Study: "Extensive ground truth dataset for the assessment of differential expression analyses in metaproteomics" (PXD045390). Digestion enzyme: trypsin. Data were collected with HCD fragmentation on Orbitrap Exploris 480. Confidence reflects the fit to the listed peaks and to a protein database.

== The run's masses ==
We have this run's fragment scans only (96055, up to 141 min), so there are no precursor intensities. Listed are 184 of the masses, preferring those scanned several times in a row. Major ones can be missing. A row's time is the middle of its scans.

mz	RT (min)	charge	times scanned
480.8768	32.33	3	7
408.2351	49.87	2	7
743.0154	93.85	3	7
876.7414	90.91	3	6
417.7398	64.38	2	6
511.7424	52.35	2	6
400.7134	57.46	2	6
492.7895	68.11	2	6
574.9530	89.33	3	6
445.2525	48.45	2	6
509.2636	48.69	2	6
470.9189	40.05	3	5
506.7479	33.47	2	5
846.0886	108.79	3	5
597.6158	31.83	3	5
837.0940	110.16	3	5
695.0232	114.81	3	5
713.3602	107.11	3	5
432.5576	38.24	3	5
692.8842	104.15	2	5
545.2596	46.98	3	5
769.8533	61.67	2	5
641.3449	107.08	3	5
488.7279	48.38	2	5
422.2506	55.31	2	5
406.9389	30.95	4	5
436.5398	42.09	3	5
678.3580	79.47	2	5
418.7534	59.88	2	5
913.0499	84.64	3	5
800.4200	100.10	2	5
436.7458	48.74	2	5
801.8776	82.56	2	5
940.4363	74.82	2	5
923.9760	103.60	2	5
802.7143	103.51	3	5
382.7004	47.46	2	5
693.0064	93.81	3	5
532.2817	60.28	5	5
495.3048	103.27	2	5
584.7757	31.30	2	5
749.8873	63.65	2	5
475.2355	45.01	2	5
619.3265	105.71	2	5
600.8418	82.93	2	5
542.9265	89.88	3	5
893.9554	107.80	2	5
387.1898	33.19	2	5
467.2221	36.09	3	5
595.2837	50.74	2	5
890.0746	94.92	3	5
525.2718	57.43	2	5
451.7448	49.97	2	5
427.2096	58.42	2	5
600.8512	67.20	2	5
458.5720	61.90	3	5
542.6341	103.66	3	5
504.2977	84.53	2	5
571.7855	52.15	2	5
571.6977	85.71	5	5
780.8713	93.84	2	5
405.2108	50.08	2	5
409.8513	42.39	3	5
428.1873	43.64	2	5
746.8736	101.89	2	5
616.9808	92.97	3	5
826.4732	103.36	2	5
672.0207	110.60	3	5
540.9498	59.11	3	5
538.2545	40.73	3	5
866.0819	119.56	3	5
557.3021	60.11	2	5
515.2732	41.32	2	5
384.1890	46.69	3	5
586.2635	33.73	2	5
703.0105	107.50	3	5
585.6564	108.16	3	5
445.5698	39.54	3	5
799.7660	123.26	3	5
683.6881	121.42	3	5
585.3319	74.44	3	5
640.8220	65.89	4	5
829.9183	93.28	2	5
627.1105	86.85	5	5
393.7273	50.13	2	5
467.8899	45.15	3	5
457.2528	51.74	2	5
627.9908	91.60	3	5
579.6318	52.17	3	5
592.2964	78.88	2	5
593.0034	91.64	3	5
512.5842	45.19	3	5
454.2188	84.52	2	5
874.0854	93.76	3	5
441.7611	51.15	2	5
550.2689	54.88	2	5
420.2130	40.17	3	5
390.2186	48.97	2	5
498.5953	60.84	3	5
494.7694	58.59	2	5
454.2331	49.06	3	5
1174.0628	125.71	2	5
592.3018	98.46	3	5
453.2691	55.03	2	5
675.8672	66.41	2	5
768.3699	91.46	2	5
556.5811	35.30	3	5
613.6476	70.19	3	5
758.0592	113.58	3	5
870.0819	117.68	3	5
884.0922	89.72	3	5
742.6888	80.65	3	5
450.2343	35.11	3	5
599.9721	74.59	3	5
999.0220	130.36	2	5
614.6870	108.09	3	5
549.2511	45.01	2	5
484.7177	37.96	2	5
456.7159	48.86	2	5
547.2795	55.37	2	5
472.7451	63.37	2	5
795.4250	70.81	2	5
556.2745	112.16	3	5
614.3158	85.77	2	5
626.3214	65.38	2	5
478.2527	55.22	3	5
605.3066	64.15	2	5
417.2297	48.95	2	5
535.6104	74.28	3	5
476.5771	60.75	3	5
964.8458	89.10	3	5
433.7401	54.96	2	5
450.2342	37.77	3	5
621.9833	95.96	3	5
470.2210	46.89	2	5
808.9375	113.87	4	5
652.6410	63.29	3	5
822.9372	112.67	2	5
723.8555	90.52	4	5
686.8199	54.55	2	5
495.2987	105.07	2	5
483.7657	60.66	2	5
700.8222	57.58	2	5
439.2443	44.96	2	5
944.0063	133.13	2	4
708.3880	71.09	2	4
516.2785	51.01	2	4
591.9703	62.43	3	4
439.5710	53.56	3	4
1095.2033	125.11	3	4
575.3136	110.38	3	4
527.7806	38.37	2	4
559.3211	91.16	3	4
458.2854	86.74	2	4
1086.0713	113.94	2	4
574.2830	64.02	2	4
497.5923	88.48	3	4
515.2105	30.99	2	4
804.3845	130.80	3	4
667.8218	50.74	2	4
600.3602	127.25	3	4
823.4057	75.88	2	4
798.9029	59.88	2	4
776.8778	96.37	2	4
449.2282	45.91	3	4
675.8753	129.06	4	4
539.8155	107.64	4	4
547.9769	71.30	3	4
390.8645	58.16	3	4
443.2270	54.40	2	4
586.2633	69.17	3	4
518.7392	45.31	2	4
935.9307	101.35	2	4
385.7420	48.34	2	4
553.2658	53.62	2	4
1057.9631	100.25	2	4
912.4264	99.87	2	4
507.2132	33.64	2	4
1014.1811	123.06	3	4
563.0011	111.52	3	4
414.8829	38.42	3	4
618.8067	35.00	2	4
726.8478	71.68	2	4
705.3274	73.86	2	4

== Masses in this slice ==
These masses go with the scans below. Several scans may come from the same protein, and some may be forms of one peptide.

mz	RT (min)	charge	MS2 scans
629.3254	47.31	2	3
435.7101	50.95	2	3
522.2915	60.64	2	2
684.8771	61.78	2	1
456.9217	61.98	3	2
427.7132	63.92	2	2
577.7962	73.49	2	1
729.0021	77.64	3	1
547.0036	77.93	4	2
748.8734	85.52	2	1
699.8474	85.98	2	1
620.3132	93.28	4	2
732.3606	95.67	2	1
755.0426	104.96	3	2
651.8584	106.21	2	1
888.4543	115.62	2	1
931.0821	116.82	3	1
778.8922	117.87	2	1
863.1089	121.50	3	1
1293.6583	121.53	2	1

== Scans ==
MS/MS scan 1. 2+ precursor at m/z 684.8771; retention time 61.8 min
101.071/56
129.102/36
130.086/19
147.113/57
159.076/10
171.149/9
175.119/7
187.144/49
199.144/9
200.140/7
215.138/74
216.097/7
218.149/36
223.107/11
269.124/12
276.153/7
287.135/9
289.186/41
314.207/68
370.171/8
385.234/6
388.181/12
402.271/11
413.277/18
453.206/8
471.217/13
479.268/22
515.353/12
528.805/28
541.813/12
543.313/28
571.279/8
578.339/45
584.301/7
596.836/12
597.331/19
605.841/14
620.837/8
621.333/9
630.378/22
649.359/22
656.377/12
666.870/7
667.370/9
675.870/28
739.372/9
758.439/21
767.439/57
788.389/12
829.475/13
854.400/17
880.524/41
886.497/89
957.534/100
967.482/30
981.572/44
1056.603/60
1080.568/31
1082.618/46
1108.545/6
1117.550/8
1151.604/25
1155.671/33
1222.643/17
Ions assigned: 147.113 [y1 +K] | 218.149 [y2 +A] | 289.186 [y3 +A] | 402.271 [y4 +I] | 515.353 [y5 +L] | 630.378 [y6 +D] | 767.439 [y7 +H] | 880.524 [y8 +L] | 981.572 [y9 +T] | 1082.618 [y10 +T] | 541.813 [y10²⁺] | 605.841 [y11²⁺ +Q] | 649.359 [y12²⁺ +S] | 159.076 [b2 +AS] | 287.135 [b3 +Q] | 388.181 [b4 +T] | 739.372 [b7 +TLH] | 854.400 [b8 +D] | 967.482 [b9 +L] | 1080.568 [b10 +I] | 1151.604 [b11 +A] | 1222.643 [b12 +A] | 129.102 [y1-H2O] | 130.086 [y1-NH3] | 200.140 [y2-H2O] | 596.836 [y11-H2O²⁺] | 597.331 [y11-NH3²⁺] | 269.124 [b3-H2O] | 370.171 [b4-H2O] | 471.217 [b5-H2O] | 584.301 [b6-H2O] | 675.870 [prec-H2O²⁺] | 187.144 [int(TL-CO)] | 215.138 [int(TL)] | 216.097 [int(SQ)] | 101.071 [immonium Q]
Interpretation: ASQTTLHDLIAAK (prob. 99%)
From: Cbb3-type cytochrome c oxidase subunit FixPc (fixPc, P72287, Rhizobium leguminosarum)

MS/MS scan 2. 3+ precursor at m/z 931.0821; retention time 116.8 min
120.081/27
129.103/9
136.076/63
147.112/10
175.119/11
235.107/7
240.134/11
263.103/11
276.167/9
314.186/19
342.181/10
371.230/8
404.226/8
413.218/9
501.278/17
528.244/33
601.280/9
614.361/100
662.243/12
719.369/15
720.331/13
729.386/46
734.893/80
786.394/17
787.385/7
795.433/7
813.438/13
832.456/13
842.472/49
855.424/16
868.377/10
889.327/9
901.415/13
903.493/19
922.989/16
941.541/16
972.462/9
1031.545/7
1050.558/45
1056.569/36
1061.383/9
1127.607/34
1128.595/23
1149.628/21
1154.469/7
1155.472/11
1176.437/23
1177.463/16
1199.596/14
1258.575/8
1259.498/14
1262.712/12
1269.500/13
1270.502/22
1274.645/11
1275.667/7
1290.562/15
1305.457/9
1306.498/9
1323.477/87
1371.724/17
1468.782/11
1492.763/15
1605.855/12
Ions assigned: 175.119 [y1 +R] | 276.167 [y2 +T] | 404.226 [y3 +Q] | 614.361 [y5 +PL] | 729.386 [y6 +D] | 842.472 [y7 +L] | 941.541 [y8 +V] | 1056.569 [y9 +D] | 1127.607 [y10 +A] | 1371.724 [y12 +PF] | 1468.782 [y13 +P] | 734.893 [y13²⁺] | 263.103 [b2 +FD] | 889.327 [b8] | 1176.437 [b11 +ASE] | 1323.477 [b12 +M[Oxidation]] | 662.243 [b12²⁺] | 1305.457 [b12-H2O] | 235.107 [a2] | 342.181 [int(PPF)] | 413.218 [int(PPFA)] | 528.244 [int(PPFAD)] | 120.081 [immonium F]
Interpretation: FDGDTDTHASEM[Oxidation]PPFADVLDPLQTR (prob. 90%)
From: a variant or close relative of Cbb3-type cytochrome c oxidase subunit FixPc (fixPc, P72287, Rhizobium leguminosarum)
Likely interfering peptide: EKIDDLVFAITSDAAVR, charge 2, m/z 932.00; its peaks: 371.230 [b3] | 601.280 [b5] | 719.369 [y7] | 813.438 [b7] | 832.456 [y8] | 903.493 [y9] | 1031.545 [b9] | 1050.558 [y10] | 1149.628 [y11] | 1262.712 [y12] | 1492.763 [y14] | 1605.855 [y15]

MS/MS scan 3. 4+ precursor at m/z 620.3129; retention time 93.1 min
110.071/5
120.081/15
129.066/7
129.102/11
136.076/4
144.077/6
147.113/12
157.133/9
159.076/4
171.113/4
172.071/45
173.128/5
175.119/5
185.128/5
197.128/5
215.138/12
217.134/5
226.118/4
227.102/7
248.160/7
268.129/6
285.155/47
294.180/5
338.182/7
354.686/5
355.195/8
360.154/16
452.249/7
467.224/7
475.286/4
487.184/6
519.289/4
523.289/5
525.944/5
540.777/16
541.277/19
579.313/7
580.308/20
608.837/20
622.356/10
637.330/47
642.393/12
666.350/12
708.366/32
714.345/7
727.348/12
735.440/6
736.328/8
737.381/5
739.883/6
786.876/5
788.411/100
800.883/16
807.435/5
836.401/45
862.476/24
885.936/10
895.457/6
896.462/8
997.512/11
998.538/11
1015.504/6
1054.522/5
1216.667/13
Ions assigned: 147.113 [y1 +K] | 294.180 [y2 +F] | 452.249 [y4 +SA] | 523.289 [y5 +A] | 637.330 [y7 +GG] | 708.366 [y8 +A] | 354.686 [y8²⁺] | 807.435 [y9 +V] | 338.182 [b3 +TVH] | 467.224 [b4 +E] | 580.308 [b5 +I] | 727.348 [b13²⁺] | 800.883 [b14²⁺ +F] | 836.401 [b15²⁺ +A] | 885.936 [b16²⁺ +V] | 129.102 [y1-H2O] | 173.128 [a2] | 110.071 [immonium H] | 120.081 [immonium F]
Interpretation: TVHEIDSDSALREFAVAGGASAFK (prob. 99%)
From: a variant or close relative of Cbb3-type cytochrome c oxidase subunit FixPc (fixPc, P72287, Rhizobium leguminosarum)
Likely interfering peptide: NGIPFDPEKPFVTSGVR, charge 3, m/z 620.66; its peaks: 172.071 [b2] | 175.119 [y1] | 285.155 [b3] | 519.289 [y5] | 862.476 [y8] | 1216.667 [y11]

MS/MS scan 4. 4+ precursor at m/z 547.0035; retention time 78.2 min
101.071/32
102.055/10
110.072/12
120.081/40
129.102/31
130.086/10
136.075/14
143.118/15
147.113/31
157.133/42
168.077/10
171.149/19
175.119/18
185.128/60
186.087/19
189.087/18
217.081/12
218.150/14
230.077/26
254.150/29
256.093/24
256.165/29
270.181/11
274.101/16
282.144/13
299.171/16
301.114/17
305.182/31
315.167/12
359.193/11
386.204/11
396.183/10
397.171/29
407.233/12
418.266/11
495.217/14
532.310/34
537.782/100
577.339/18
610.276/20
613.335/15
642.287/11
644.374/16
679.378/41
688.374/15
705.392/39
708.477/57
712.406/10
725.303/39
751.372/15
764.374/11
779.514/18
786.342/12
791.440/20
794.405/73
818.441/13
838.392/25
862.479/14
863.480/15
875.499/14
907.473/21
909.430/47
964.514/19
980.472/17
Ions assigned: 175.119 [y1 +R] | 495.217 [b4] | 642.287 [b5 +F] | 786.342 [b7 +SG] | 102.055 [immonium E] | 110.072 [immonium H] | 120.081 [immonium F]
Interpretation: HIDEFSGVETTGHEWDGIR (prob. 60%)
From: Cbb3-type cytochrome c oxidase subunit FixPc (fixPc, P72287, Rhizobium leguminosarum), if the peptide is right
Likely interfering peptide: QGIDFNLSAK, charge 2, m/z 546.79; its peaks: 147.113 [y1] | 186.087 [b2] | 218.150 [y2] | 299.171 [b3] | 305.182 [y3] | 418.266 [y4] | 532.310 [y5] | 679.378 [y6] | 794.405 [y7] | 964.514 [y9]

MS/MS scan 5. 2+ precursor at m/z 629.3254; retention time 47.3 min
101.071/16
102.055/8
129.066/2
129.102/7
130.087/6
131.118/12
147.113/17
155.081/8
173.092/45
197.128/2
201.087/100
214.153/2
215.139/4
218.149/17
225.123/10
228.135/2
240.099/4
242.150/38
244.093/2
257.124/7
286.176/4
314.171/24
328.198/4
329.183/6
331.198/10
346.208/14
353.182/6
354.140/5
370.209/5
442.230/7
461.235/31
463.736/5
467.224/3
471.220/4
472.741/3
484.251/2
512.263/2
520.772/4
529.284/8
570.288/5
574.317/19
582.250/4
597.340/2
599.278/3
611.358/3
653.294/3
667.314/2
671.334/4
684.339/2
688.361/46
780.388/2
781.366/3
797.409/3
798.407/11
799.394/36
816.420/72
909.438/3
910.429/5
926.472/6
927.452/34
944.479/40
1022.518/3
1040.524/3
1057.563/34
Ions assigned: 147.113 [y1 +K] | 218.149 [y2 +A] | 346.208 [y3 +Q] | 461.235 [y4 +D] | 574.317 [y5 +L] | 688.361 [y6 +N] | 816.420 [y7 +Q] | 944.479 [y8 +Q] | 472.741 [y8²⁺] | 1057.563 [y9 +L] | 529.284 [y9²⁺] | 201.087 [b2 +AE] | 314.171 [b3 +L] | 442.230 [b4 +Q] | 570.288 [b5 +Q] | 797.409 [b7 +NL] | 129.102 [y1-H2O] | 130.087 [y1-NH3] | 328.198 [y3-H2O] | 329.183 [y3-NH3] | 671.334 [y6-NH3] | 798.407 [y7-H2O] | 799.394 [y7-NH3] | 926.472 [y8-H2O] | 927.452 [y8-NH3] | 463.736 [y8-H2O²⁺] | 520.772 [y9-NH3²⁺] | 780.388 [b7-NH3] | 173.092 [a2] | 286.176 [a3] | 214.153 [int(LQ-CO)] | 228.135 [int(NL)] | 242.150 [int(LQ)] | 244.093 [int(DQ)] | 257.124 [int(QQ)] | 370.209 [int(LQQ)] | 471.220 [int(QNLD)] | 484.251 [int(LQQN)] | 101.071 [immonium Q] | 102.055 [immonium E]
Interpretation: AELQQNLDQAK (prob. 99%)
From: Cbb3-type cytochrome c oxidase subunit FixPc (fixPc, P72287, Rhizobium leguminosarum)

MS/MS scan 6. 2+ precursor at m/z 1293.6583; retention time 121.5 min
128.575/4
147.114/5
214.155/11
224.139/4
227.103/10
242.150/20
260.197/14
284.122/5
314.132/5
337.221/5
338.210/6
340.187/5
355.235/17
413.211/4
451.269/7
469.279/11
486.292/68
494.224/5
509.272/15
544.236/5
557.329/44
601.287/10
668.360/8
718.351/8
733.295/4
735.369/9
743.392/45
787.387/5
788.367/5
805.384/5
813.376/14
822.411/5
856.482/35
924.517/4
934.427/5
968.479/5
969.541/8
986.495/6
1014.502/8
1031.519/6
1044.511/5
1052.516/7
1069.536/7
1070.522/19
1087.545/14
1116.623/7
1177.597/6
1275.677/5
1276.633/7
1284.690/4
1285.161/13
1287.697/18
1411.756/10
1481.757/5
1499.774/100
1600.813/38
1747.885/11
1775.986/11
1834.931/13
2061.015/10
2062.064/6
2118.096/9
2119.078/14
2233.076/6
Ions assigned: 147.114 [y1 +K] | 260.197 [y2 +L] | 486.292 [y4 +PE] | 557.329 [y5 +A] | 743.392 [y7 +GE] | 856.482 [y8 +L] | 1116.623 [y10 +FI] | 1287.697 [y12 +GN] | 1499.774 [y14 +PD] | 1600.813 [y15 +T] | 1747.885 [y16 +F] | 1834.931 [y17 +S] | 2061.015 [y19 +PE] | 242.150 [b2 +QL] | 355.235 [b3 +L] | 469.279 [b4 +N] | 986.495 [b9] | 1087.545 [b10 +T] | 668.360 [y6-H2O] | 1481.757 [y14-H2O] | 224.139 [b2-H2O] | 337.221 [b3-H2O] | 338.210 [b3-NH3] | 451.269 [b4-H2O] | 509.272 [b5-NH3] | 735.369 [b7-NH3] | 822.411 [b8-NH3] | 968.479 [b9-H2O] | 1069.536 [b10-H2O] | 1070.522 [b10-NH3] | 214.155 [a2] | 1285.161 [prec-NH3²⁺] | 227.103 [int(PE)] | 284.122 [int(GPE)] | 314.132 [int(PES)] | 340.187 [int(PEL)]
Interpretation: QLLNGPESFTPDGNFILGEAPELK (prob. 99%)
From: Dehydrogenase (RL0097, Q1MN67, Rhizobium johnstonii)

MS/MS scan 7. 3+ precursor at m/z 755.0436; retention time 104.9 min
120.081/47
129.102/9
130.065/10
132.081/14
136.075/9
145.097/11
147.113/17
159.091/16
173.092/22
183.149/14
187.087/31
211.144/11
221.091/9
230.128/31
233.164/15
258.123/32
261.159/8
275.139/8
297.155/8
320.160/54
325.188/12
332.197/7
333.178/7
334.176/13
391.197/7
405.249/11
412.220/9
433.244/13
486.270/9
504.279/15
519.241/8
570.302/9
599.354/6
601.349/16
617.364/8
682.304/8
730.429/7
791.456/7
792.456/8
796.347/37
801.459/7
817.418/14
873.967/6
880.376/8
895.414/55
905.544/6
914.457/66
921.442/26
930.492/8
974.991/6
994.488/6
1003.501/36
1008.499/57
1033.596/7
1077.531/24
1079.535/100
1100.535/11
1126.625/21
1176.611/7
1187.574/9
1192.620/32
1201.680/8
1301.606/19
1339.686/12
Ions assigned: 147.113 [y1 +K] | 730.429 [y7] | 801.459 [y8 +A] | 1126.625 [y11 +PVE] | 817.418 [y16²⁺] | 873.967 [y17²⁺ +I] | 974.991 [y19²⁺ +SD] | 1003.501 [y20²⁺ +G] | 258.123 [b2 +AW] | 129.102 [y1-H2O] | 486.270 [y4-NH3] | 994.488 [y20-H2O²⁺] | 230.128 [a2] | 159.091 [immonium W]
Interpretation: AWGSDIGPDHTPVEAGLGWAVK (prob. 90%)
From: Dehydrogenase (RL0097, Q1MN67, Rhizobium johnstonii)
Likely interfering peptide: YGIVGVGEAIGDGFR, charge 2, m/z 755.39; its peaks: 221.091 [b2] | 334.176 [b3] | 433.244 [b4] | 921.442 [y9] | 1077.531 [y11]

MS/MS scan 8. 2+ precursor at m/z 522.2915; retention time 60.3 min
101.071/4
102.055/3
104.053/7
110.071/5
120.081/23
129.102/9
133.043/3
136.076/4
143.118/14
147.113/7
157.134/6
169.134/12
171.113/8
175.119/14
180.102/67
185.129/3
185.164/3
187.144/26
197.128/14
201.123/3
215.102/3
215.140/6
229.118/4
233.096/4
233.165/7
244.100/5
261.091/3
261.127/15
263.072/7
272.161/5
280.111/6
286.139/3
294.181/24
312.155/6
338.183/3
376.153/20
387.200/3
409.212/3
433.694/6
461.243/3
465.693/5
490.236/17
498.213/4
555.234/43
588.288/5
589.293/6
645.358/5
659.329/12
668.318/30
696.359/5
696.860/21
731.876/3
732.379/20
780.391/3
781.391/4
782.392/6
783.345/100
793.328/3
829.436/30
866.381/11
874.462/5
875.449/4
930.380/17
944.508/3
Ions assigned: 175.119 [y1 +R] | 588.288 [y5] | 659.329 [y6 +A] | 829.436 [y8 +GI] | 215.140 [b2 +TI] | 272.161 [b3 +G] | 286.139 [y5-NH3²⁺] | 197.128 [b2-H2O] | 187.144 [a2] | 133.043 [immonium C(cam)]
Interpretation: TIGIAGC[Carbamidomethyl]PVR (prob. 90%)
From: Dehydrogenase (RL0097, Q1MN67, Rhizobium johnstonii)
Likely interfering peptide: LM[Oxidation]DIGC[Carbamidomethyl]YR, charge 2, m/z 522.24; its peaks: 261.127 [b2] | 338.183 [y2] | 376.153 [b3] | 498.213 [y3] | 555.234 [y4] | 668.318 [y5] | 783.345 [y6] | 930.380 [y7]

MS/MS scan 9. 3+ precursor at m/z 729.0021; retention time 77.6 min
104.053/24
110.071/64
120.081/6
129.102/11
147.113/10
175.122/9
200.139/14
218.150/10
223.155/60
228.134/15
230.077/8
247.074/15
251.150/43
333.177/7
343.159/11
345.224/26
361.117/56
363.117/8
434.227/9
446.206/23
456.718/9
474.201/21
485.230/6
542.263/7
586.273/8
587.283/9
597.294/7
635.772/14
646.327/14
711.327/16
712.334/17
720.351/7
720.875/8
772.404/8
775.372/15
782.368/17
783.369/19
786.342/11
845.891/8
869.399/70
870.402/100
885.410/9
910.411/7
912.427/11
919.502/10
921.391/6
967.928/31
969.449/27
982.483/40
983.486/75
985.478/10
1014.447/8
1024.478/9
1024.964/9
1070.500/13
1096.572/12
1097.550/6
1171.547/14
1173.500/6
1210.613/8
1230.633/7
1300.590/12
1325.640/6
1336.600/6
Ions assigned: 175.122 [y1 +R] | 345.224 [y3 +GI] | 646.327 [y5 +WD] | 775.372 [y6 +E] | 912.427 [y7 +H] | 456.718 [y7²⁺] | 969.449 [y8 +G] | 485.230 [y8²⁺] | 1070.500 [y9 +T] | 1171.547 [y10 +T] | 586.273 [y10²⁺] | 1300.590 [y11 +E] | 845.891 [y15²⁺] | 910.411 [y16²⁺ +E] | 967.928 [y17²⁺ +D] | 1024.478 [y18²⁺ +I] | 251.150 [b2 +HI] | 786.342 [b7] | 885.410 [b8 +V] | 1014.447 [b9 +E] | 223.155 [a2] | 110.071 [immonium H] | 120.081 [immonium F]
Interpretation: HIDEFSGVETTGHEWDGIR (prob. 99%)
From: Cbb3-type cytochrome c oxidase subunit FixPc (fixPc, P72287, Rhizobium leguminosarum)
Likely interfering peptide: MDNLLSANYTDAK, charge 2, m/z 728.34; its peaks: 147.113 [y1] | 218.150 [y2] | 247.074 [b2] | 333.177 [y3] | 361.117 [b3] | 434.227 [y4] | 474.201 [b4] | 587.283 [b5] | 711.327 [y6] | 782.368 [y7] | 869.399 [y8] | 982.483 [y9]

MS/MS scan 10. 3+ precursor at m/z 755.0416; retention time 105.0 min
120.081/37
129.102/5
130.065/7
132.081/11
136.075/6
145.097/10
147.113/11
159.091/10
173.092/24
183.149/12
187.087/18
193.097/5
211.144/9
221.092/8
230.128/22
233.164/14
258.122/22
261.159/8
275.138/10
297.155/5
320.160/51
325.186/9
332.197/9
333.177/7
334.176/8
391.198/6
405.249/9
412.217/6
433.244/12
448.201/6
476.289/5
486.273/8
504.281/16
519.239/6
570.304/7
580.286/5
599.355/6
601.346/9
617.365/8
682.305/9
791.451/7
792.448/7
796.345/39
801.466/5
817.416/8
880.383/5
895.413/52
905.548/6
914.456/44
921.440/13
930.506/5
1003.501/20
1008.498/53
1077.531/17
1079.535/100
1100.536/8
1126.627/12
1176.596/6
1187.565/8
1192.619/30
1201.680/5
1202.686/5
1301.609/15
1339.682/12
Same precursor as scan 7 and at about the same time. Recurring here: that scan's b2, y1, y8, y11, y16²⁺ and y20²⁺.
Ions assigned: 147.113 [y1 +K] | 801.466 [y8] | 930.506 [y9 +E] | 1126.627 [y11 +PV] | 817.416 [y16²⁺] | 1003.501 [y20²⁺] | 258.122 [b2 +AW] | 129.102 [y1-H2O] | 486.273 [y4-NH3] | 230.128 [a2] | 159.091 [immonium W]
Interpretation: AWGSDIGPDHTPVEAGLGWAVK (prob. 90%)
From: Dehydrogenase (RL0097, Q1MN67, Rhizobium johnstonii)
Likely interfering peptide: YGIVGVGEAIGDGFR, charge 2, m/z 755.39; its peaks: 221.092 [b2] | 334.176 [b3] | 433.244 [b4] | 921.440 [y9] | 1077.531 [y11] | 1176.596 [y12]

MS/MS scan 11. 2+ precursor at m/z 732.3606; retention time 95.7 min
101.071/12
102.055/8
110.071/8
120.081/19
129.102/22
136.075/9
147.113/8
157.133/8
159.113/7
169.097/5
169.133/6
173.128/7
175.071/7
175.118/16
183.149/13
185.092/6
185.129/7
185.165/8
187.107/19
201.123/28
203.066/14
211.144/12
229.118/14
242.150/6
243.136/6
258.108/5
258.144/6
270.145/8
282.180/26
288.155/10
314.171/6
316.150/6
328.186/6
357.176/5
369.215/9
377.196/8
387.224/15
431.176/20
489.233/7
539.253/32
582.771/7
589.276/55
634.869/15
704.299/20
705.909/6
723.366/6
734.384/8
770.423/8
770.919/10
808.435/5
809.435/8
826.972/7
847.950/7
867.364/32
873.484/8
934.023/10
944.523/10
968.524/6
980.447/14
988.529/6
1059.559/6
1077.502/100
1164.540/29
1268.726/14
Ions assigned: 175.118 [y1 +R] | 377.196 [y3 +MA] | 589.276 [y5 +PD] | 704.299 [y6 +D] | 867.364 [y7 +Y] | 980.447 [y8 +L] | 1077.502 [y9 +P] | 539.253 [y9²⁺] | 1164.540 [y10 +S] | 582.771 [y10²⁺] | 187.107 [b2 +VS] | 387.224 [b4 +LS] | 169.097 [b2-H2O] | 282.180 [b3-H2O] | 369.215 [b4-H2O] | 159.113 [a2] | 173.128 [int(SL-CO)] | 183.149 [int(PL-CO)] | 185.092 [int(SP)] | 201.123 [int(SL)] | 211.144 [int(PL)] | 270.145 [int(SLS-H2O)] | 288.155 [int(SLS)] | 489.233 [int(PLYD)] | 136.075 [immonium Y]
Interpretation: VSLSPLYDPDMAR (prob. 99%)
From: Dehydrogenase (RL0097, Q1MN67, Rhizobium johnstonii)

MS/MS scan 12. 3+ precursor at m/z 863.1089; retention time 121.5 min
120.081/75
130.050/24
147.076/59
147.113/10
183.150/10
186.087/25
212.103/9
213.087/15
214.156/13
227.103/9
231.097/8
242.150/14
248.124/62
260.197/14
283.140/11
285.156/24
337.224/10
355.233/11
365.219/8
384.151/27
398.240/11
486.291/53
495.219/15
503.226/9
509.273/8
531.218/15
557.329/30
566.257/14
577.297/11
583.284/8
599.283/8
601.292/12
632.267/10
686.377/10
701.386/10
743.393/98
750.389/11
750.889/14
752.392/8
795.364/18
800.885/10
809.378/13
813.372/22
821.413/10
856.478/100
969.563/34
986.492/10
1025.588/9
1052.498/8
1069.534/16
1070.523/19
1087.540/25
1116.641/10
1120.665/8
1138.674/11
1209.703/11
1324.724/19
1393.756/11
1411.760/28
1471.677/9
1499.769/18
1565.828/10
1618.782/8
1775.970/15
Ions assigned: 147.113 [y1 +K] | 260.197 [y2 +L] | 486.291 [y4 +PE] | 557.329 [y5 +A] | 686.377 [y6 +E] | 743.393 [y7 +G] | 856.478 [y8 +L] | 969.563 [y9 +I] | 1116.641 [y10 +F] | 1499.769 [y14] | 750.389 [y14²⁺] | 242.150 [b2 +QL] | 355.233 [b3 +L] | 752.392 [b7] | 986.492 [b9 +SF] | 1087.540 [b10 +T] | 337.224 [b3-H2O] | 509.273 [b5-NH3] | 821.413 [b8-H2O] | 1069.534 [b10-H2O] | 1070.523 [b10-NH3] | 214.156 [a2] | 213.087 [int(PD)] | 227.103 [int(PE)] | 285.156 [int(LNG)] | 384.151 [int(PDGN)] | 398.240 [int(LLNG)] | 531.218 [int(PDGNF)] | 120.081 [immonium F] | 750.889 [y14²⁺ isotope]
Interpretation: QLLNGPESFTPDGNFILGEAPELK via the M+1 peak (prob. 99%)
From: Dehydrogenase (RL0097, Q1MN67, Rhizobium johnstonii)

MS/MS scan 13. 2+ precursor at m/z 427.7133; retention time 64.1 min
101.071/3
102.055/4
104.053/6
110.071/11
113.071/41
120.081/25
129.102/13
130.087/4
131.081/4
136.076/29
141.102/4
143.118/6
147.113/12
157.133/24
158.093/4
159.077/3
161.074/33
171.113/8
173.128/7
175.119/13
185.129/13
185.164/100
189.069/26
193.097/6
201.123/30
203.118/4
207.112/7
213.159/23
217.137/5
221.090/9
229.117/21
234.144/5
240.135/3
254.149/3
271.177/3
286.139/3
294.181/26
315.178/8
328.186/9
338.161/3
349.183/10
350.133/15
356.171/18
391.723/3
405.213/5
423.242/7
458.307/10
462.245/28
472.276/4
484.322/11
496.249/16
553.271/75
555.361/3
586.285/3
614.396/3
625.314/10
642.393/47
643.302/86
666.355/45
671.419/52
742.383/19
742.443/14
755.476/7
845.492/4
Ions assigned: 175.119 [y1 +R] | 349.183 [y3 +SS] | 496.249 [y4 +F] | 553.271 [y5 +G] | 666.355 [y6 +L] | 189.069 [b2 +GM] | 158.093 [y1-NH3] | 161.074 [a2] | 405.213 [int(LGFS)] | 104.053 [immonium M] | 120.081 [immonium F]
Interpretation: GMLGFSSR (prob. 99%)
From: Cbb3-type cytochrome c oxidase subunit FixPc (fixPc, P72287, Rhizobium leguminosarum)
Likely interfering peptide: VLSAPVIR, charge 2, m/z 427.78; its peaks: 213.159 [b2] | 484.322 [y4] | 555.361 [y5] | 642.393 [y6] | 755.476 [y7]

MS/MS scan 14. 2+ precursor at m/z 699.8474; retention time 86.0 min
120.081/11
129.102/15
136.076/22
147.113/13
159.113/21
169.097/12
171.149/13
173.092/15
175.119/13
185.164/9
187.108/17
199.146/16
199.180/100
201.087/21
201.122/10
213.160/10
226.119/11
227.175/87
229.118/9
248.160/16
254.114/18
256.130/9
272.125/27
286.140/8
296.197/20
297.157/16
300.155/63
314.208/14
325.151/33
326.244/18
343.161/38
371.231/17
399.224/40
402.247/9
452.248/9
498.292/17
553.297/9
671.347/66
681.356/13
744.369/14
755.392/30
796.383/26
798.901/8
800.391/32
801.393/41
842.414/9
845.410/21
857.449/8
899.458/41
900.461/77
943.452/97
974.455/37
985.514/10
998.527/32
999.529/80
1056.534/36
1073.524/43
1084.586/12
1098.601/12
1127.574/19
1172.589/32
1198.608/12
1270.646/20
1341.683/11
Ions assigned: 147.113 [y1 +K] | 452.248 [y4 +SFA] | 553.297 [y5 +T] | 681.356 [y6 +Q] | 796.383 [y7 +D] | 943.452 [y8 +F] | 1056.534 [y9 +I] | 1127.574 [y10 +A] | 1198.608 [y11 +A] | 201.087 [b2 +EA] | 272.125 [b3 +A] | 343.161 [b4 +A] | 129.102 [y1-H2O] | 201.122 [y2-NH3] | 254.114 [b3-H2O] | 325.151 [b4-H2O] | 173.092 [a2] | 120.081 [immonium F]
Interpretation: EAAAIFDQTSFAK (prob. 99%)
From: Dehydrogenase (RL0097, Q1MN67, Rhizobium johnstonii)
Likely interfering peptide: ADLVVVEPGDINR, charge 2, m/z 698.88; its peaks: 175.119 [y1] | 300.155 [b3] | 399.224 [b4] | 402.247 [y3] | 498.292 [b5] | 671.347 [y6] | 800.391 [y7] | 899.458 [y8] | 998.527 [y9]

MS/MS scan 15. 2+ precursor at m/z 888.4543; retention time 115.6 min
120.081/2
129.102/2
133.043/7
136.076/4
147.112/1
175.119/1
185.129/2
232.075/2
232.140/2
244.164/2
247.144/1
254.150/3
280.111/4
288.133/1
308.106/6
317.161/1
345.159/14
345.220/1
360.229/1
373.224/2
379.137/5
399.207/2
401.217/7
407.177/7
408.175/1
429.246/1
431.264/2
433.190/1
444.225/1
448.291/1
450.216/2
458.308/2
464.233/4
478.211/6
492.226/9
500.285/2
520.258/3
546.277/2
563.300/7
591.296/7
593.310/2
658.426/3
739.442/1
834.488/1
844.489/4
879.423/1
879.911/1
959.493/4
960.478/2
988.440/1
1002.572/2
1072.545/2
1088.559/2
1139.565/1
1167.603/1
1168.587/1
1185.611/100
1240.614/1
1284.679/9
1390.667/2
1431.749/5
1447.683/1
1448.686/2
Ions assigned: 175.119 [y1 +R] | 232.140 [y2 +G] | 458.308 [y4 +LL] | 658.426 [y6 +TV] | 844.489 [y8 +AD] | 1088.559 [y10 +ED] | 1185.611 [y11 +P] | 593.310 [y11²⁺] | 1284.679 [y12 +V] | 1431.749 [y13 +F] | 185.129 [b2 +LA] | 345.159 [b3 +C[Carbamidomethyl]] | 492.226 [b4 +F] | 591.296 [b5 +V] | 1167.603 [y11-H2O] | 1168.587 [y11-NH3] | 317.161 [a3] | 464.233 [a4] | 563.300 [a5] | 232.075 [int(AC[Carbamidomethyl])] | 247.144 [int(FV)] | 280.111 [int(C[Carbamidomethyl]F-CO)] | 308.106 [int(C[Carbamidomethyl]F)] | 407.177 [int(C[Carbamidomethyl]FV)] | 478.211 [int(AC[Carbamidomethyl]FV)] | 120.081 [immonium F] | 133.043 [immonium C(cam)]
Interpretation: LAC[Carbamidomethyl]FVPEDADTVLLGR (prob. 99%)
From: Dehydrogenase (RL0097, Q1MN67, Rhizobium johnstonii)

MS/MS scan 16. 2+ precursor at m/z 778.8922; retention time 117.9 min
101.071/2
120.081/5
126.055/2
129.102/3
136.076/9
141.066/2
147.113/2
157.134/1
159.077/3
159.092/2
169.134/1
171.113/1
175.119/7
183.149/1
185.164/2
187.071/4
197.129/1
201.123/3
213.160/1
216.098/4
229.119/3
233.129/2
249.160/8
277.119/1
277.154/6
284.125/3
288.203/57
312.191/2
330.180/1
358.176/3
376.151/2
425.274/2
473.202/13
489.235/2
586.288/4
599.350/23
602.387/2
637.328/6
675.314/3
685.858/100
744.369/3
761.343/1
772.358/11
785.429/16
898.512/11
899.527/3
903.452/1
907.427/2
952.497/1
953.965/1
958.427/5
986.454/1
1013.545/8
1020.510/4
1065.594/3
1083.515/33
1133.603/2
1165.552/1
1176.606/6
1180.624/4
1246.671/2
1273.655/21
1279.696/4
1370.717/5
Ions assigned: 175.119 [y1 +R] | 288.203 [y2 +I] | 599.350 [y5 +PVD] | 785.429 [y6 +W] | 898.512 [y7 +L] | 1013.545 [y8 +D] | 1176.606 [y9 +Y] | 1273.655 [y10 +P] | 637.328 [y10²⁺] | 1370.717 [y11 +P] | 685.858 [y11²⁺] | 187.071 [b2 +GE] | 284.125 [b3 +P] | 772.358 [b7] | 958.427 [b8 +W] | 159.077 [a2] | 169.134 [int(PV-CO)] | 197.129 [int(PV)] | 201.123 [int(DL-CO)] | 229.119 [int(DL)] | 358.176 [int(PPY)] | 376.151 [int(PYD)] | 473.202 [int(PPYD)] | 489.235 [int(PYDL)] | 586.288 [int(PPYDL)] | 675.314 [int(PYDLW)] | 136.076 [immonium Y] | 159.092 [immonium W]
Interpretation: GEPPYDLWPVDIR (prob. 99%)
From: Dehydrogenase (RL0097, Q1MN67, Rhizobium johnstonii)

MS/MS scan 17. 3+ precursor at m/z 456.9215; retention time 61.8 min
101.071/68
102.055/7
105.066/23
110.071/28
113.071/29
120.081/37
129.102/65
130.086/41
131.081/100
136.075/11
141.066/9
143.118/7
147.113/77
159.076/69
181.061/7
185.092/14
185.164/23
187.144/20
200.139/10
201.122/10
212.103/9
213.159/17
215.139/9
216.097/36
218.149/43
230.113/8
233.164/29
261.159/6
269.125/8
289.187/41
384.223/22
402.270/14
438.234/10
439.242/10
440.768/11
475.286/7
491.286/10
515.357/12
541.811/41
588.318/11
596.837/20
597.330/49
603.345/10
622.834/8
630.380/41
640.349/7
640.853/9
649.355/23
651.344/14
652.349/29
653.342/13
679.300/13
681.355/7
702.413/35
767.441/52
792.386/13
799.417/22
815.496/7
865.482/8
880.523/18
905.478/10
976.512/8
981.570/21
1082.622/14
The same neutral mass as scan 1, in a different charge state and at about the same time. The peaks in common include scan 1's y5, y6, y7, y8, y9, y10, y10²⁺ and y12²⁺.
Ions assigned: 147.113 [y1 +K] | 218.149 [y2 +A] | 289.187 [y3 +A] | 402.270 [y4 +I] | 515.357 [y5 +L] | 630.380 [y6 +D] | 767.441 [y7 +H] | 384.223 [y7²⁺] | 880.523 [y8 +L] | 440.768 [y8²⁺] | 981.570 [y9 +T] | 491.286 [y9²⁺] | 1082.622 [y10 +T] | 541.811 [y10²⁺] | 649.355 [y12²⁺ +SQ] | 159.076 [b2 +AS] | 129.102 [y1-H2O] | 130.086 [y1-NH3] | 200.139 [y2-H2O] | 201.122 [y2-NH3] | 596.837 [y11-H2O²⁺] | 597.330 [y11-NH3²⁺] | 640.349 [y12-H2O²⁺] | 141.066 [b2-H2O] | 269.125 [b3-H2O] | 131.081 [a2] | 187.144 [int(TL-CO)] | 212.103 [int(QT-H2O)] | 215.139 [int(TL)] | 216.097 [int(SQ)] | 230.113 [int(QT)] | 101.071 [immonium Q] | 110.071 [immonium H] | 640.853 [y12-H2O²⁺ isotope]
Interpretation: ASQTTLHDLIAAK (prob. 99%)
From: Cbb3-type cytochrome c oxidase subunit FixPc (fixPc, P72287, Rhizobium leguminosarum)

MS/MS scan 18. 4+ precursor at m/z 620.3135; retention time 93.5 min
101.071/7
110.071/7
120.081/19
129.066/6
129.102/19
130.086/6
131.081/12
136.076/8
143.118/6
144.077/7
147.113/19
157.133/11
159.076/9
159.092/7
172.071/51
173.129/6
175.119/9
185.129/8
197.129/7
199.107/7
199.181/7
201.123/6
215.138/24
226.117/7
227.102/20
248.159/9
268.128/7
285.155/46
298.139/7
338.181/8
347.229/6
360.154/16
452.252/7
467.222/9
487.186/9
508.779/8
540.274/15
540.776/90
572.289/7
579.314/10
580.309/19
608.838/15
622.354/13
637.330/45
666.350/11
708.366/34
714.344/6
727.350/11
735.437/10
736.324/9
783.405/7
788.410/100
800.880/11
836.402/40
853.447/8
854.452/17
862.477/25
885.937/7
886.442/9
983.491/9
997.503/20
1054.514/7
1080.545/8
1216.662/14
The same precursor as scan 3 and at about the same time. Shared peaks include scan 3's b13²⁺, b14²⁺, b15²⁺, b16²⁺, y1, y4, y7 and y8.
Ions assigned: 147.113 [y1 +K] | 452.252 [y4 +SAF] | 637.330 [y7 +GGA] | 708.366 [y8 +A] | 201.123 [b2 +TV] | 338.181 [b3 +H] | 467.222 [b4 +E] | 580.309 [b5 +I] | 727.350 [b13²⁺] | 800.880 [b14²⁺ +F] | 836.402 [b15²⁺ +A] | 885.937 [b16²⁺ +V] | 129.102 [y1-H2O] | 130.086 [y1-NH3] | 997.503 [y20-H2O²⁺] | 173.129 [a2] | 285.155 [int(VAGG)] | 110.071 [immonium H] | 120.081 [immonium F] | 886.442 [b16²⁺ isotope]
Interpretation: TVHEIDSDSALREFAVAGGASAFK (prob. 90%)
From: a variant or close relative of Cbb3-type cytochrome c oxidase subunit FixPc (fixPc, P72287, Rhizobium leguminosarum)

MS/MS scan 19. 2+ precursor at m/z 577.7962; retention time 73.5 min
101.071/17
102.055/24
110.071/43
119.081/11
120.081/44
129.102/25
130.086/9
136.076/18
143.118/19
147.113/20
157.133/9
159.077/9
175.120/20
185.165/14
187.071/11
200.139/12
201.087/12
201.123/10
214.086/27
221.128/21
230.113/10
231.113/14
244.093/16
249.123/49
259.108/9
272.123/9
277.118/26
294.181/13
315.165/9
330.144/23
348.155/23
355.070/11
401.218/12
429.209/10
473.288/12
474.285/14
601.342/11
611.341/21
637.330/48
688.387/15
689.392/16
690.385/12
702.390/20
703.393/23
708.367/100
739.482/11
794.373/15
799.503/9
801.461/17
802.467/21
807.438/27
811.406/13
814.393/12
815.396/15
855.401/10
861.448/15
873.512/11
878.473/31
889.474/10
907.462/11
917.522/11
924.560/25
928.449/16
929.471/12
Against scan 3, this peptide measures about 1323.64 Da lighter. Recurring here: that scan's y1, y2, y7, y8 and y9.
Ions assigned: 147.113 [y1 +K] | 294.181 [y2 +F] | 637.330 [y7] | 708.367 [y8 +A] | 807.438 [y9 +V] | 878.473 [y10 +A] | 277.118 [b2 +EF] | 348.155 [b3 +A] | 129.102 [y1-H2O] | 130.086 [y1-NH3] | 861.448 [y10-NH3] | 259.108 [b2-H2O] | 330.144 [b3-H2O] | 429.209 [b4-H2O] | 102.055 [a1] | 249.123 [a2] | 230.113 [int(ASA)] | 120.081 [immonium F]
Interpretation: EFAVAGGASAFK (prob. 99%)
From: a variant or close relative of Cbb3-type cytochrome c oxidase subunit FixPc (fixPc, P72287, Rhizobium leguminosarum)

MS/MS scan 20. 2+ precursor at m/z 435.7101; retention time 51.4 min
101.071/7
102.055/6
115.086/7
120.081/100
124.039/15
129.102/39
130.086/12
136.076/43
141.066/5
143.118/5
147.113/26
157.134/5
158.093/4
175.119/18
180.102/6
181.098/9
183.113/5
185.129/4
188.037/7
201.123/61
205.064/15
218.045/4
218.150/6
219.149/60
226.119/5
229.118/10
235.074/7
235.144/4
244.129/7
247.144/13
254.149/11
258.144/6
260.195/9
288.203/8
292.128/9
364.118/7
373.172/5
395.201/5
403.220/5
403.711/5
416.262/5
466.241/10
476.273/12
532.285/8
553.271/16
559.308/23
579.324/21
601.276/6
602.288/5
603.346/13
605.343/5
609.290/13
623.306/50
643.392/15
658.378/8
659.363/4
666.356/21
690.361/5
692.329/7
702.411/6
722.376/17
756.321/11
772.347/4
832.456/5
Relative to scan 13, this peptide measures about 15.99 Da heavier. Recurring here: scan 13's y1, y5 and y6. Shifted by that mass: scan 13's b2 to 205.064.
Ions assigned: 175.119 [y1 +R] | 553.271 [y5] | 666.356 [y6 +L] | 205.064 [b2 +GM[Oxidation]] | 158.093 [y1-NH3] | 141.066 [b2-CH4SO] | 254.149 [b3-CH4SO] | 403.711 [prec-CH4SO²⁺] | 120.081 [immonium F]
Interpretation: GM[Oxidation]LGFSSR (prob. 90%)
From: Cbb3-type cytochrome c oxidase subunit FixPc (fixPc, P72287, Rhizobium leguminosarum)

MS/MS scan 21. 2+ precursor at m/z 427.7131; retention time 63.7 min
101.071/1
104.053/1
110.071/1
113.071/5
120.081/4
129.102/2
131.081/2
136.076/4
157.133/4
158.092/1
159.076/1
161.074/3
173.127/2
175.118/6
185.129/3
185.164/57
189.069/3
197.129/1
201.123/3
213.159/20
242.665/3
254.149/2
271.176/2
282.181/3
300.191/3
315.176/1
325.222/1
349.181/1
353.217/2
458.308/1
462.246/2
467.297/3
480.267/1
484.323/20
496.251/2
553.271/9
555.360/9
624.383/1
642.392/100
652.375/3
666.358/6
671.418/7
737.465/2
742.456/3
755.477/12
Same precursor as scan 13 and at about the same time. Recurring here: scan 13's b2, y1, y3, y4, y5 and y6.
Ions assigned: 175.118 [y1 +R] | 349.181 [y3 +SS] | 496.251 [y4 +F] | 553.271 [y5 +G] | 666.358 [y6 +L] | 189.069 [b2 +GM] | 158.092 [y1-NH3] | 161.074 [a2] | 104.053 [immonium M] | 120.081 [immonium F]
Interpretation: GMLGFSSR (prob. 90%)
From: Cbb3-type cytochrome c oxidase subunit FixPc (fixPc, P72287, Rhizobium leguminosarum)
Likely interfering peptide: VLSAPVIR, charge 2, m/z 427.78; its peaks: 213.159 [b2] | 300.191 [b3] | 484.323 [y4] | 555.360 [y5] | 642.392 [y6] | 755.477 [y7]

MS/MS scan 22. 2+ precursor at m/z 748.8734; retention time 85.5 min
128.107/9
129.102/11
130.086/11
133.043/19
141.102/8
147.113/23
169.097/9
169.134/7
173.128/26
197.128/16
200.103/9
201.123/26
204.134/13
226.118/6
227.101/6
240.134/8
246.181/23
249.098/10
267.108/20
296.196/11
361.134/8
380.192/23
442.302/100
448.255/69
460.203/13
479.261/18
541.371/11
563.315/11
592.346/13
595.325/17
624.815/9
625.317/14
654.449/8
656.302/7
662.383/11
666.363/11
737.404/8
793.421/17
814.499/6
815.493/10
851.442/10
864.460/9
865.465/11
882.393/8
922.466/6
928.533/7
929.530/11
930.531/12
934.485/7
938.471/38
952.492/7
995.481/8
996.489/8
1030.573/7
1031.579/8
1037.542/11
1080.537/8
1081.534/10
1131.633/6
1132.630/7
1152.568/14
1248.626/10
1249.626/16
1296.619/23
Ions assigned: 147.113 [y1 +K] | 204.134 [y2 +G] | 448.255 [y4 +PF] | 595.325 [y5 +F] | 666.363 [y6 +A] | 737.404 [y7 +A] | 851.442 [y8 +N] | 938.471 [y9 +S] | 1037.542 [y10 +V] | 1152.568 [y11 +D] | 1296.619 [y13 +GS] | 201.123 [b2 +VT] | 460.203 [b5 +GSD] | 129.102 [y1-H2O] | 130.086 [y1-NH3] | 240.134 [b3-H2O] | 173.128 [a2] | 361.134 [int(TGSD)]
Interpretation: VTGSDVSNAAFPFGK (prob. 99%)
From: Dehydrogenase (RL0097, Q1MN67, Rhizobium johnstonii)
Likely interfering peptide: EHLVISNASC[Carbamidomethyl]TTNC[Carbamidomethyl]LVPVVK, charge 3, m/z 747.72; its peaks: 246.181 [y2] | 267.108 [b2] | 380.192 [b3] | 442.302 [y4] | 479.261 [b4] | 541.371 [y5] | 592.346 [b5] | 793.421 [b7] | 864.460 [b8] | 928.533 [y8]

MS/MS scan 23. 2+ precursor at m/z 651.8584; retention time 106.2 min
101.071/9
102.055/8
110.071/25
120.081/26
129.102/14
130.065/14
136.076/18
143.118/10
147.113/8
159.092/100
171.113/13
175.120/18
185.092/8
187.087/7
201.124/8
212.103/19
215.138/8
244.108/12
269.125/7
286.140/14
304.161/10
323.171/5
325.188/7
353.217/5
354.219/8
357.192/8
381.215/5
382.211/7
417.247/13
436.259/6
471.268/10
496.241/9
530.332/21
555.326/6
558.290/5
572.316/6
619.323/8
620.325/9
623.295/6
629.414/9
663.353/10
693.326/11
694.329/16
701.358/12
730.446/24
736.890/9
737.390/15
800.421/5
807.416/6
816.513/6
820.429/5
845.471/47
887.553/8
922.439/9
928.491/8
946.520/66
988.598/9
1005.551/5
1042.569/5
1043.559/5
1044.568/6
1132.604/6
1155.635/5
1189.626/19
Ions assigned: 175.120 [y1 +R] | 304.161 [y2 +E] | 417.247 [y3 +L] | 530.332 [y4 +L] | 730.446 [y6 +TV] | 845.471 [y7 +D] | 946.520 [y8 +T] | 1132.604 [y9 +W] | 1189.626 [y10 +G] | 171.113 [b2 +LG] | 357.192 [b3 +W] | 558.290 [y9-NH3²⁺] | 143.118 [a2] | 201.124 [int(TV)] | 244.108 [int(GW)] | 102.055 [immonium E] | 159.092 [immonium W]
Interpretation: LGWTDTVLLER (prob. 99%)
From: Dehydrogenase (RL0097, Q1MN67, Rhizobium johnstonii)

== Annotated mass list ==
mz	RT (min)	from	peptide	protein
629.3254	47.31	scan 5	AELQQNLDQAK	fixPc
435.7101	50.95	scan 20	GM[Oxidation]LGFSSR	fixPc
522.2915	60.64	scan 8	TIGIAGC[Carbamidomethyl]PVR	Dehydrogenase (Q1MN67)
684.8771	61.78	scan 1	ASQTTLHDLIAAK	fixPc
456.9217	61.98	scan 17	ASQTTLHDLIAAK	fixPc
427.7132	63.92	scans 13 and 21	GMLGFSSR	fixPc
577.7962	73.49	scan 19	EFAVAGGASAFK	a variant or close relative of fixPc
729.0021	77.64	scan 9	HIDEFSGVETTGHEWDGIR	fixPc
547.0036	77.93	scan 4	HIDEFSGVETTGHEWDGIR (uncertain)	fixPc, if the peptide is right
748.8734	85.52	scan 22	VTGSDVSNAAFPFGK	Dehydrogenase (Q1MN67)
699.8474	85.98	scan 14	EAAAIFDQTSFAK	Dehydrogenase (Q1MN67)
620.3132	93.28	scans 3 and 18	TVHEIDSDSALREFAVAGGASAFK	a variant or close relative of fixPc
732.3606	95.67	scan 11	VSLSPLYDPDMAR	Dehydrogenase (Q1MN67)
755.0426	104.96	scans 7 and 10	AWGSDIGPDHTPVEAGLGWAVK	Dehydrogenase (Q1MN67)
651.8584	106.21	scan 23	LGWTDTVLLER	Dehydrogenase (Q1MN67)
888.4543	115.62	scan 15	LAC[Carbamidomethyl]FVPEDADTVLLGR	Dehydrogenase (Q1MN67)
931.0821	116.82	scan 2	FDGDTDTHASEM[Oxidation]PPFADVLDPLQTR	a variant or close relative of fixPc
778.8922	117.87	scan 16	GEPPYDLWPVDIR	Dehydrogenase (Q1MN67)
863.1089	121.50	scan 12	QLLNGPESFTPDGNFILGEAPELK via the M+1 peak	Dehydrogenase (Q1MN67)
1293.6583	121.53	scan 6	QLLNGPESFTPDGNFILGEAPELK	Dehydrogenase (Q1MN67)

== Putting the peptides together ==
- Scans 1, 2, 3, 5, 9, 13, 17, 18, 19, 20 and 21: 7 peptides of Cbb3-type cytochrome c oxidase subunit FixPc (fixPc, P72287, Rhizobium leguminosarum) or of its close relatives. Scan 4 may belong here too.
- Scans 6, 7, 8, 10, 11, 12, 14, 15, 16, 22 and 23: 9 peptides of Dehydrogenase (RL0097, Q1MN67, Rhizobium johnstonii). These scans cover residues 30-40, 316-339, 369-381, 481-493, 598-612, 615-624, 680-701, 726-741 and 801-813 of its 816 residues.